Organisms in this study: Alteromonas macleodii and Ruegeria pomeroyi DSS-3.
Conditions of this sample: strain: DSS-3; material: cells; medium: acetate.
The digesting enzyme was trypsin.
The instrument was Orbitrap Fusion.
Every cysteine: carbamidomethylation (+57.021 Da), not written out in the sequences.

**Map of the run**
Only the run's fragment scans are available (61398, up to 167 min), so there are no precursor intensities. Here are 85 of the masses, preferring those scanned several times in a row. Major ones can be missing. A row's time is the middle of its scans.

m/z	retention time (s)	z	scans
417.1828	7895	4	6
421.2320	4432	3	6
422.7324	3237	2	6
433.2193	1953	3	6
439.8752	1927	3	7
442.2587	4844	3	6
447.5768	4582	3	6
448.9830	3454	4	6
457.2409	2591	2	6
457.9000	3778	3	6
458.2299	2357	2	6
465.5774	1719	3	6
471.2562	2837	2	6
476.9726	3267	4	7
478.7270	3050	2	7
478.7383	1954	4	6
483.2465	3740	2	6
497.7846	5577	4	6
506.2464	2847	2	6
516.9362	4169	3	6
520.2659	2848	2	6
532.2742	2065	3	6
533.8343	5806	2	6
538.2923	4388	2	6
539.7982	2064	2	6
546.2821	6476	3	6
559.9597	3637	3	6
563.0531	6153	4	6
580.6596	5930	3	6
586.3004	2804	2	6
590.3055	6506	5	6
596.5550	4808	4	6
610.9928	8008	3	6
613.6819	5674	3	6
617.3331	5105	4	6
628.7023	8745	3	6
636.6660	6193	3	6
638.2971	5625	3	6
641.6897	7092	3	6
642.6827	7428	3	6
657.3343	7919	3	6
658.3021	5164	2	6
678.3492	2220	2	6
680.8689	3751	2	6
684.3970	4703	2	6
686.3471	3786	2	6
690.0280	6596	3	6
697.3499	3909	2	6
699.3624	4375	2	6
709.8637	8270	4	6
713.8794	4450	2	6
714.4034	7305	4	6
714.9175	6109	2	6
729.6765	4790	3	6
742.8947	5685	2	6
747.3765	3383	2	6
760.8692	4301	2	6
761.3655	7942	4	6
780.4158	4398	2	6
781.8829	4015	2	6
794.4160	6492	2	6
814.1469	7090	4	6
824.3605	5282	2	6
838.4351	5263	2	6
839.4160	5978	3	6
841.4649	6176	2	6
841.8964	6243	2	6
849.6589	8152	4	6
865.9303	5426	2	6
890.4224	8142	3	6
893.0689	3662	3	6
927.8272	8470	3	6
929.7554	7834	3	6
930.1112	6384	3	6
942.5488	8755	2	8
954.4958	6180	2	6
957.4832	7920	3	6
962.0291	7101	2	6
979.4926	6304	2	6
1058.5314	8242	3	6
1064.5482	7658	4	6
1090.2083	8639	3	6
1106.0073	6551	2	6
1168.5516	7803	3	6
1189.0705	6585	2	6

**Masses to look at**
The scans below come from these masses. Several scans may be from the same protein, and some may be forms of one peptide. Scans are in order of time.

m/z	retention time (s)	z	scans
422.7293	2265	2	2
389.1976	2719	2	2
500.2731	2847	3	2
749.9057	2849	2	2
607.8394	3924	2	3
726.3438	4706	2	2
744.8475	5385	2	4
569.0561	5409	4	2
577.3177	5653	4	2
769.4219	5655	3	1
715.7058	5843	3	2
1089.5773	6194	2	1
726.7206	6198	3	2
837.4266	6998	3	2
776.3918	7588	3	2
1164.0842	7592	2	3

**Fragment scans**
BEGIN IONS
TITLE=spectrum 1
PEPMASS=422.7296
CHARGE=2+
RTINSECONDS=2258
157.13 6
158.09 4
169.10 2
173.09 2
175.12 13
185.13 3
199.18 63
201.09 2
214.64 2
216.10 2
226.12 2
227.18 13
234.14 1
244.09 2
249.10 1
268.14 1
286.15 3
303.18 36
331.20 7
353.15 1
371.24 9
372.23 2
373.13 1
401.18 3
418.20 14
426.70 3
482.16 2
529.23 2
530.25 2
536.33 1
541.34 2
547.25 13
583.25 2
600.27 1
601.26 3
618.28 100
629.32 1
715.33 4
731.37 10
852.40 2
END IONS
Fragment ions: {"157.13": "IA-CO internal", "158.09": "y1-NH3", "173.09": "AE-CO internal", "175.12": "y1", "185.13": "IA internal", "199.18": "a2", "201.09": "AE internal", "227.18": "b2", "244.09": "DGA internal", "286.15": "y3-NH3", "303.18": "y3", "373.13": "AEDG internal", "401.18": "y4-NH3", "418.20": "y4", "529.23": "y5-H2O", "547.25": "y5", "600.27": "y6-H2O", "601.26": "y6-NH3", "618.28": "y6", "731.37": "y7"}
Proposed peptides:
* LIAEDGAR (high, 99%)

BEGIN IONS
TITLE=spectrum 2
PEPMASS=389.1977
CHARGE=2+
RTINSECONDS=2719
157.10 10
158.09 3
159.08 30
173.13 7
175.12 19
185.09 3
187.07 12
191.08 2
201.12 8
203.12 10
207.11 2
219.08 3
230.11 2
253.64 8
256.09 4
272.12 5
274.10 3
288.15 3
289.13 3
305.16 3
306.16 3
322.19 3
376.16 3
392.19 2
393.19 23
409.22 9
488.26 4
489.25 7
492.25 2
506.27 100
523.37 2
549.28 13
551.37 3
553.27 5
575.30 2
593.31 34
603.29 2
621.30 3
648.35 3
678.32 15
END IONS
Fragment ions: {"157.10": "b2", "158.09": "y1-NH3", "175.12": "y1", "185.09": "PS internal", "253.64": "y4^2", "272.12": "b3", "305.16": "y2-NH3", "322.19": "y2", "392.19": "y3-NH3", "409.22": "y3", "488.26": "y4-H2O", "489.25": "y4-NH3", "506.27": "y4", "621.30": "y5", "678.32": "y6"}
Proposed peptides:
* VGDPSFR (high, 99%)

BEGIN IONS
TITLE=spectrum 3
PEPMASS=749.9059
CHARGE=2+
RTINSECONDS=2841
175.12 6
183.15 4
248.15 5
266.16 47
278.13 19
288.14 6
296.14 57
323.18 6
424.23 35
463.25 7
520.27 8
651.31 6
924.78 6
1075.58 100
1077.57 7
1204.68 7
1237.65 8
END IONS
Fragment ions: {"266.16": "HK internal", "278.13": "b3-H2O", "296.14": "b3", "323.18": "GHK internal", "424.23": "b4", "463.25": "y5", "520.27": "y6", "651.31": "y7", "1075.58": "y11"}
Proposed peptides:
* TGHKPITLMGGGTTK (fairly high, 90%)

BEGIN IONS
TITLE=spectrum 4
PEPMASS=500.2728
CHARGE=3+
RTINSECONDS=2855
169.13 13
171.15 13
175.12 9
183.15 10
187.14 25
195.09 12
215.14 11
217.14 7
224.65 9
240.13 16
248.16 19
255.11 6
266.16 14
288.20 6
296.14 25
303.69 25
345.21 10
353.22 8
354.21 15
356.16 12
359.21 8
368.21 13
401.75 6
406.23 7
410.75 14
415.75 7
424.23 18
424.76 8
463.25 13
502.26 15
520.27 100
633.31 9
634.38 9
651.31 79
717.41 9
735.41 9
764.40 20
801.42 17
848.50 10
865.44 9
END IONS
The same neutral mass as scan 3, in a different charge state and at about the same time. The peaks in common include that scan's b3, b4, y5, y6 and y7.
Fragment ions: {"187.14": "IT-CO internal", "195.09": "GH internal", "215.14": "IT internal", "248.16": "y2", "266.16": "HK internal", "296.14": "b3", "359.21": "b7-H2O^2", "368.21": "b7^2", "406.23": "y4", "415.75": "b8-H2O^2", "424.23": "b4", "424.76": "b8^2", "463.25": "y5", "502.26": "y6-H2O", "520.27": "y6", "633.31": "y7-H2O", "651.31": "y7", "717.41": "b7-H2O", "735.41": "b7", "764.40": "y8", "848.50": "b8", "865.44": "y9"}
Proposed peptides:
* TGHKPITLMGGGTTK (high, 99%)

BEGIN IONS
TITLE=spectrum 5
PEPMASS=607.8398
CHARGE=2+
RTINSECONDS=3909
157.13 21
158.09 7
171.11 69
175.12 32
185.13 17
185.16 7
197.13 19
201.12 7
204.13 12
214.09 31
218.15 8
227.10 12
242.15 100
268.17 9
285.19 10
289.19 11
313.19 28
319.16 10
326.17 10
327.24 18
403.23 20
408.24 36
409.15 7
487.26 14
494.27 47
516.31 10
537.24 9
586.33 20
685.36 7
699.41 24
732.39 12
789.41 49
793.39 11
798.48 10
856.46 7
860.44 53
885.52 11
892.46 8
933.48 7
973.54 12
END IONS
Fragment ions: {"157.13": "AL-CO internal", "171.11": "b2", "185.13": "AL internal", "201.12": "y2-NH3", "218.15": "y2", "242.15": "b3", "289.19": "y3", "313.19": "GALA internal", "403.23": "y4", "516.31": "y5", "732.39": "y7", "789.41": "y8", "860.44": "y9", "973.54": "y10"}
Proposed peptides:
* LGALAGSEINAAK (high, 99%)

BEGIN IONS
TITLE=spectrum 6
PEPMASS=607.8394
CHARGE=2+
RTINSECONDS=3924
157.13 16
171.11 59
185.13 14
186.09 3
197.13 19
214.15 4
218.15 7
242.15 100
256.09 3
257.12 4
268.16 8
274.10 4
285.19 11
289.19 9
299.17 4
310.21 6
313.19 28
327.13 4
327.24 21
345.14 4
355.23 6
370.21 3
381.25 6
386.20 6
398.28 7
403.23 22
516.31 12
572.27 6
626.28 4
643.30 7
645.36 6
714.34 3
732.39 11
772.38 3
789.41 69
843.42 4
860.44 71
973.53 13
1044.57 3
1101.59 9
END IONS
The same precursor as scan 5 and at about the same time. Shared peaks include scan 5's y2, y3, y4, y5, y7, y8, y9 and y10.
Fragment ions: {"157.13": "AL-CO internal", "171.11": "b2", "185.13": "AL internal", "186.09": "NA internal", "214.15": "a3", "218.15": "y2", "242.15": "b3", "256.09": "GSE-H2O internal", "257.12": "NAA internal", "274.10": "GSE internal", "289.19": "y3", "299.17": "INA internal", "313.19": "GALA internal", "327.24": "a4", "345.14": "AGSE internal", "355.23": "b4", "370.21": "INAA internal", "386.20": "y4-NH3", "403.23": "y4", "516.31": "y5", "645.36": "y6", "732.39": "y7", "772.38": "y8-NH3", "789.41": "y8", "843.42": "y9-NH3", "860.44": "y9", "973.53": "y10", "1044.57": "y11", "1101.59": "y12"}
Proposed peptides:
* LGALAGSEINAAK (high, 99%)

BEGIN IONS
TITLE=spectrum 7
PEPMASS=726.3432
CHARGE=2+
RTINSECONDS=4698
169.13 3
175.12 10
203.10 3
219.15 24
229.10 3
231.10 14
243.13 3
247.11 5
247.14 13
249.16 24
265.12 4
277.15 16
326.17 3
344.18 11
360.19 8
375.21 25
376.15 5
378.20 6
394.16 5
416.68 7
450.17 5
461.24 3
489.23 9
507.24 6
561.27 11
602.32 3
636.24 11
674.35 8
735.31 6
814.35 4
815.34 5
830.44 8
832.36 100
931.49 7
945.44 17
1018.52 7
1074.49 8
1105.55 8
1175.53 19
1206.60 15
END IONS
Fragment ions: {"175.12": "y1", "203.10": "TE-CO internal", "231.10": "TE internal", "243.13": "EL internal", "247.11": "YT-H2O internal", "249.16": "a2", "265.12": "YT internal", "277.15": "b2", "326.17": "TEL-H2O internal", "344.18": "TEL internal", "360.19": "b3-H2O", "376.15": "YTE-H2O internal", "378.20": "b3", "394.16": "YTE internal", "416.68": "y7^2", "450.17": "y3", "489.23": "b4-H2O", "507.24": "b4", "602.32": "b5-H2O", "636.24": "y5", "735.31": "y6", "814.35": "y7-H2O", "815.34": "y7-NH3", "832.36": "y7", "945.44": "y8", "1074.49": "y9", "1175.53": "y10"}
Proposed peptides:
* LYTELPVGECDR (high, 99%)
Apparently also in the isolation window: VFTSSTGVIGEPMK (2+, m/z 726.87): b2 247.14, y3 375.21, y5 561.27, y6 674.35, y8 830.44, y9 931.49, y10 1018.52, y11 1105.55, y12 1206.60

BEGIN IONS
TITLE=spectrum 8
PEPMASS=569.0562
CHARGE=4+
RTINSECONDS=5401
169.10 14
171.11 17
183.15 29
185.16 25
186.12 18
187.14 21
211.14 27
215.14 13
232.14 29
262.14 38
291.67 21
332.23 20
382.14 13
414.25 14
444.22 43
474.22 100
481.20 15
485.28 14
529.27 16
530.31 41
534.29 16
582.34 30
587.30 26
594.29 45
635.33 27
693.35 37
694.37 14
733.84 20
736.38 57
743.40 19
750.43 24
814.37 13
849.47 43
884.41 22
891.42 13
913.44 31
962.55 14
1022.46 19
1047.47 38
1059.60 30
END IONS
Fragment ions: {"185.16": "a2", "332.23": "y3", "382.14": "DHE internal", "481.20": "DHEV internal", "530.31": "y10^2", "534.29": "y5", "594.29": "b5", "635.33": "y6", "693.35": "b6", "736.38": "y7", "849.47": "y8", "913.44": "b8", "962.55": "y9", "1059.60": "y10"}
Proposed peptides:
* VIDHEVYGLTSPLLTTSDGKK (high, 99%)
Apparently also in the isolation window: AGISFGKDDMVIPDDK (3+, m/z 569.94): y2 262.14, y4 474.22, y5 587.30, b9 891.42, b10 1022.46

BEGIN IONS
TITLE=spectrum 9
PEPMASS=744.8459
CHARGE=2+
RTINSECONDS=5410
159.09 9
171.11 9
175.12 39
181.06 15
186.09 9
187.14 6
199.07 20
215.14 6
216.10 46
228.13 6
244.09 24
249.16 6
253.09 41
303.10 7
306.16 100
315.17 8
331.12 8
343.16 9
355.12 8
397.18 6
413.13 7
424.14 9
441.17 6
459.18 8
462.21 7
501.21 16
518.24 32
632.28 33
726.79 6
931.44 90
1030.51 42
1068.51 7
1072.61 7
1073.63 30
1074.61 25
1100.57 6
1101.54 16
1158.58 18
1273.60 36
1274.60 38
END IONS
Fragment ions: {"159.09": "immonium W", "171.11": "AV internal", "175.12": "y1", "199.07": "b2-NH3", "216.10": "b2", "228.13": "LN internal", "244.09": "QD internal", "306.16": "y2", "331.12": "b3", "343.16": "DGAV internal", "441.17": "b5-H2O", "459.18": "b5", "501.21": "y4-NH3", "518.24": "y4", "632.28": "y5", "931.44": "y7", "1030.51": "y8", "1068.51": "b10", "1101.54": "y9", "1158.58": "y10", "1273.60": "y11", "1274.60": "y11 iso1"}
Proposed peptides:
* SQDGAVWLNPDMR (high, 99%)

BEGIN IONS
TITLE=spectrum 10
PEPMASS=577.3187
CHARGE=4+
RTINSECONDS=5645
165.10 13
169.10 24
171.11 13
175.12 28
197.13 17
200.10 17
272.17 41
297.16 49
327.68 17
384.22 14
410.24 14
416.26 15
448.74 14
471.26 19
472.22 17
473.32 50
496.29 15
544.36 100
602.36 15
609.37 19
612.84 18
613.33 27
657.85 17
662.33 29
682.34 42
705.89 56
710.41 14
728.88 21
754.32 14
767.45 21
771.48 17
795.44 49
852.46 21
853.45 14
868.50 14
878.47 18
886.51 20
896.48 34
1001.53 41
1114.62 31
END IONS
Fragment ions: {"169.10": "PA internal", "171.11": "GI internal", "200.10": "AQ internal", "297.16": "PAQ internal", "410.24": "PAQI internal", "448.74": "b8^2", "472.22": "b4", "473.32": "y4", "496.29": "ERPL internal", "544.36": "y5", "612.84": "y11-H2O^2", "613.33": "y11-NH3^2", "682.34": "b6", "705.89": "y13^2", "771.48": "y7", "795.44": "b7", "868.50": "y8-H2O", "878.47": "b8-H2O", "886.51": "y8", "896.48": "b8", "1001.53": "y9", "1114.62": "y10"}
Proposed peptides:
* ADERPLLTPAQIDDNIAGIRK (high, 99%)

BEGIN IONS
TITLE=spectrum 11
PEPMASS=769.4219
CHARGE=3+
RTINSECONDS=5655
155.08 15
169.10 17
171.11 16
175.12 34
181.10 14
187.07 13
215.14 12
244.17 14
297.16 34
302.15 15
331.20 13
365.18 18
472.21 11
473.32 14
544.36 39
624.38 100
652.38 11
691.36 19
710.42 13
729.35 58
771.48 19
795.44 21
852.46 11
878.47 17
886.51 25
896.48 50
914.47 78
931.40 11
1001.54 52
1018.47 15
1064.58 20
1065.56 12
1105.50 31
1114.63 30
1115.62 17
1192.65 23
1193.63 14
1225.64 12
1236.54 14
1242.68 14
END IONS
Same neutral mass as scan 10, at another charge and at about the same time. Shared peaks include that scan's b7, b8, y4, y5, y7, y8, y9 and y10.
Fragment ions: {"187.07": "b2", "297.16": "PAQ internal", "472.21": "b4", "473.32": "y4", "544.36": "y5", "771.48": "y7", "795.44": "b7", "878.47": "b8-H2O", "886.51": "y8", "896.48": "b8", "1001.54": "y9", "1064.58": "b10", "1114.63": "y10", "1192.65": "b11", "1225.64": "y11-NH3", "1242.68": "y11"}
Proposed peptides:
* ADERPLLTPAQIDDNIAGIRK (high, 99%)

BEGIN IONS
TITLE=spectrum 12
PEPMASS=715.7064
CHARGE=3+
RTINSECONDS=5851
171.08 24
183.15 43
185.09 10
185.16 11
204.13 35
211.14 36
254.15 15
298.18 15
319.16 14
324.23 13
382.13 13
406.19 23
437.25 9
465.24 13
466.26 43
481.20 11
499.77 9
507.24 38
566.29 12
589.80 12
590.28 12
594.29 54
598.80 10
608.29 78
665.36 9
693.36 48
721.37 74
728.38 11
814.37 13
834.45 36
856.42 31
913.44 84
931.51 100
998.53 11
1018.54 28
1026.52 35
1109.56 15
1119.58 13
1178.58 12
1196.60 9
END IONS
Compared with scan 8, the neutral mass is about 128.10 Da lighter. Recurring here: that scan's b5, b6 and b8. Moved by the same mass: that scan's y3 to 204.13 (y2 here), y5 to 406.19 (y4 here), y6 to 507.24 (y5 here), y7 to 608.29 (y6 here), y8 to 721.37 (y7 here).
Fragment ions: {"183.15": "PL-CO internal", "185.09": "SP internal", "185.16": "a2", "204.13": "y2", "211.14": "PL internal", "298.18": "SPL internal", "319.16": "y3", "324.23": "PLL internal", "382.13": "DHE internal", "406.19": "y4", "437.25": "a4", "465.24": "b4", "466.26": "y9^2", "481.20": "DHEV internal", "507.24": "y5", "566.29": "a5", "590.28": "y6-H2O", "594.29": "b5", "598.80": "b11-H2O^2", "608.29": "y6", "665.36": "a6", "693.36": "b6", "721.37": "y7", "834.45": "y8", "856.42": "b7", "913.44": "b8", "931.51": "y9", "998.53": "a9", "1018.54": "y10", "1026.52": "b9", "1109.56": "b10-H2O", "1119.58": "y11", "1196.60": "b11-H2O"}
Proposed peptides:
* VIDHEVYGLTSPLLTTSDGK (high, 99%)

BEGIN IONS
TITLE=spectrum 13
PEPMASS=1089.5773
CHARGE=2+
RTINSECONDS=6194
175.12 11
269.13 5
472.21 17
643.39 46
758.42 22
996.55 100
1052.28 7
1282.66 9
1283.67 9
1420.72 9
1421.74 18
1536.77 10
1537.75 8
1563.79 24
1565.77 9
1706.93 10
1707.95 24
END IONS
Against scan 11, the neutral mass is about 128.10 Da lighter. The peaks in common include that scan's b4. Moved by the same mass: scan 11's y7 to 643.39 (y6 here), y8 to 758.42 (y7 here).
Fragment ions: {"175.12": "y1", "472.21": "b4", "643.39": "y6", "758.42": "y7", "996.55": "y18^2", "1282.66": "y12", "1283.67": "y12 iso1", "1420.72": "b13", "1706.93": "y16"}
Proposed peptides:
* ADERPLLTPAQIDDNIAGIR (fairly high, 90%)

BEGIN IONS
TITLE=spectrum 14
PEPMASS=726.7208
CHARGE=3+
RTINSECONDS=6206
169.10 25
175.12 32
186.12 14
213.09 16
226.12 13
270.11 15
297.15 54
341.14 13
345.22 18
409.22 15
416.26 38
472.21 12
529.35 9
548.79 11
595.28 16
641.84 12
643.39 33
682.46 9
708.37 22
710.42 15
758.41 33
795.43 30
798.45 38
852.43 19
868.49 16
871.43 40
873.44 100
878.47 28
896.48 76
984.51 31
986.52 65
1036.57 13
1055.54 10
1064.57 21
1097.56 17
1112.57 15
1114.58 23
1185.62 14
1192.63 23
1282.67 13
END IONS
The same neutral mass as scan 13, at another charge and at about the same time. Recurring here: that scan's b4, y1, y6, y7 and y12.
Fragment ions: {"169.10": "PA internal", "175.12": "y1", "297.15": "PAQ internal", "345.22": "y3", "416.26": "y4", "472.21": "b4", "529.35": "y5", "548.79": "y10-H2O^2", "641.84": "y12^2", "643.39": "y6", "758.41": "y7", "795.43": "b7", "868.49": "a8", "873.44": "y8", "878.47": "b8-H2O", "896.48": "b8", "986.52": "y9", "1036.57": "a10", "1064.57": "b10", "1097.56": "y10-NH3", "1114.58": "y10", "1185.62": "y11", "1192.63": "b11", "1282.67": "y12"}
Proposed peptides:
* ADERPLLTPAQIDDNIAGIR (high, 99%)

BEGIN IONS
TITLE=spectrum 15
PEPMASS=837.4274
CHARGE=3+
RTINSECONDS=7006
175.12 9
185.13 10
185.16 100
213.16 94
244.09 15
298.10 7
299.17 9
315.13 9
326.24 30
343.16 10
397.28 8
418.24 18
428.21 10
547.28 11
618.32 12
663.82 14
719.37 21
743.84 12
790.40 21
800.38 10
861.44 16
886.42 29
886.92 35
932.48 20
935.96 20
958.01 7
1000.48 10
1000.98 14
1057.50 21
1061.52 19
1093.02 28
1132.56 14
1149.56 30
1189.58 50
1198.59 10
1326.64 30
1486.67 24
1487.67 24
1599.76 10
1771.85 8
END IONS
Fragment ions: {"175.12": "y1", "185.13": "LA internal", "185.16": "a2", "213.16": "b2", "244.09": "NE internal", "298.10": "CH internal", "299.17": "LAN internal", "315.13": "ANE internal", "326.24": "b3", "343.16": "NEV internal", "397.28": "b4", "418.24": "y4", "428.21": "LANE internal", "547.28": "y5", "618.32": "y6", "663.82": "y14^2", "719.37": "y7", "743.84": "y15^2", "790.40": "y8", "800.38": "y16^2", "861.44": "y9", "886.42": "y18^2", "886.92": "y18^2 iso1", "932.48": "y10", "935.96": "y19^2", "1000.48": "y20^2", "1000.98": "y20^2 iso1", "1057.50": "y21^2", "1061.52": "y11", "1093.02": "y22^2", "1132.56": "y12", "1149.56": "y23^2", "1189.58": "y13", "1326.64": "y14", "1486.67": "y15", "1487.67": "y15 iso1", "1599.76": "y16", "1771.85": "y18"}
Proposed peptides:
* VILANEVTALCHGAEAAATAEATAR (high, 99%)

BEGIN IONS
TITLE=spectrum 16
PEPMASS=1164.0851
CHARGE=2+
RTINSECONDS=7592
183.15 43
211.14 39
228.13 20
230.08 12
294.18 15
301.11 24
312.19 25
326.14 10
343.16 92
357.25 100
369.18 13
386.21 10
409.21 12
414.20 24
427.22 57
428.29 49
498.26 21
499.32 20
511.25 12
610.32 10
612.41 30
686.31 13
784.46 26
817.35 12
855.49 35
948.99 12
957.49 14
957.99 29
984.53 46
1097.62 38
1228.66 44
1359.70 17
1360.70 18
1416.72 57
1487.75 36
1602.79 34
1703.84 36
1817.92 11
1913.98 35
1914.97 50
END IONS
Fragment ions: {"183.15": "PL-CO internal", "211.14": "PL internal", "228.13": "b2", "230.08": "ND internal", "294.18": "PLT-H2O internal", "301.11": "NDA internal", "312.19": "PLT internal", "326.14": "b3-NH3", "343.16": "b3", "357.25": "y3", "386.21": "a4", "414.20": "b4", "427.22": "PLTD internal", "428.29": "y4", "498.26": "PLTDA internal", "499.32": "y5", "511.25": "b5", "612.41": "y6", "784.46": "y8", "855.49": "y9", "957.49": "y19^2", "957.99": "y19^2 iso1", "984.53": "y10", "1097.62": "y11", "1228.66": "y12", "1359.70": "y13", "1360.70": "y13 iso1", "1416.72": "y14", "1487.75": "y15", "1602.79": "y16", "1703.84": "y17", "1913.98": "y19", "1914.97": "y19 iso1"}
Proposed peptides:
* LNDAPLTDAGMMIEAGDLAAPIK (high, 99%)

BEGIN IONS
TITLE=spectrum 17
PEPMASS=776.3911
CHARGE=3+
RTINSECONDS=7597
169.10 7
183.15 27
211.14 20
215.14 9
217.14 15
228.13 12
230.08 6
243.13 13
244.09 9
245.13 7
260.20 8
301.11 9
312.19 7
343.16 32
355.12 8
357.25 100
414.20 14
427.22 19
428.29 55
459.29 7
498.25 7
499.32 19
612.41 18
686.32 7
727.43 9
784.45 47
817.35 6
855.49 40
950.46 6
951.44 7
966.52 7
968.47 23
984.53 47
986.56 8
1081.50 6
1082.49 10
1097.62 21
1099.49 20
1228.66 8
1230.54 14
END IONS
Same neutral mass as scan 16, at another charge and at about the same time. Shared peaks include scan 16's y4, y5, y6, y8, y9, y10, y11 and y12.
Fragment ions: {"169.10": "AP internal", "183.15": "PL-CO internal", "211.14": "PL internal", "215.14": "LT internal", "217.14": "MI-CO internal", "228.13": "b2", "230.08": "ND internal", "243.13": "IE internal", "244.09": "DAG internal", "245.13": "MI internal", "260.20": "y2", "301.11": "NDA internal", "312.19": "PLT internal", "343.16": "b3", "357.25": "y3", "414.20": "b4", "427.22": "PLTD internal", "428.29": "y4", "498.25": "PLTDA internal", "499.32": "y5", "612.41": "y6", "727.43": "y7", "784.45": "y8", "855.49": "y9", "950.46": "b10-H2O", "951.44": "b10-NH3", "966.52": "y10-H2O", "968.47": "b10", "984.53": "y10", "1081.50": "b11-H2O", "1082.49": "b11-NH3", "1097.62": "y11", "1228.66": "y12", "1230.54": "b12"}
Proposed peptides:
* LNDAPLTDAGMMIEAGDLAAPIK (high, 99%)

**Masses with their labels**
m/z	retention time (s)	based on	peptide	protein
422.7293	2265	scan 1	LIAEDGAR	tyrS
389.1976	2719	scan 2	VGDPSFR	tyrS
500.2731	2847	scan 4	TGHKPITLMGGGTTK	tyrS
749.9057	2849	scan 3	TGHKPITLMGGGTTK	tyrS
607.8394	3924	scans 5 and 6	LGALAGSEINAAK	tyrS
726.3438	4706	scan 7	LYTELPVGECDR	tyrS
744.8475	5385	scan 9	SQDGAVWLNPDMR	tyrS
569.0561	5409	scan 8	VIDHEVYGLTSPLLTTSDGKK	tyrS
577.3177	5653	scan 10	ADERPLLTPAQIDDNIAGIRK	tyrS
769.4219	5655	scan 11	ADERPLLTPAQIDDNIAGIRK	tyrS
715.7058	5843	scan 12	VIDHEVYGLTSPLLTTSDGK	tyrS
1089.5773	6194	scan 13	ADERPLLTPAQIDDNIAGIR	tyrS
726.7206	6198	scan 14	ADERPLLTPAQIDDNIAGIR	tyrS
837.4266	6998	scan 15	VILANEVTALCHGAEAAATAEATAR	tyrS
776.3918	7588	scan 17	LNDAPLTDAGMMIEAGDLAAPIK	tyrS
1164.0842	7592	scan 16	LNDAPLTDAGMMIEAGDLAAPIK	tyrS

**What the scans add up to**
- Scans 1, 2, 3, 4, 5, 6, 7, 8, 9, 10, 11, 12, 13, 14, 15, 16 and 17: 12 peptides of Tyrosine--tRNA ligase (tyrS, Q5LQK5). These scans cover residues 67-109, 218-238, 242-254, 277-326 and 371-401 of its 415 residues.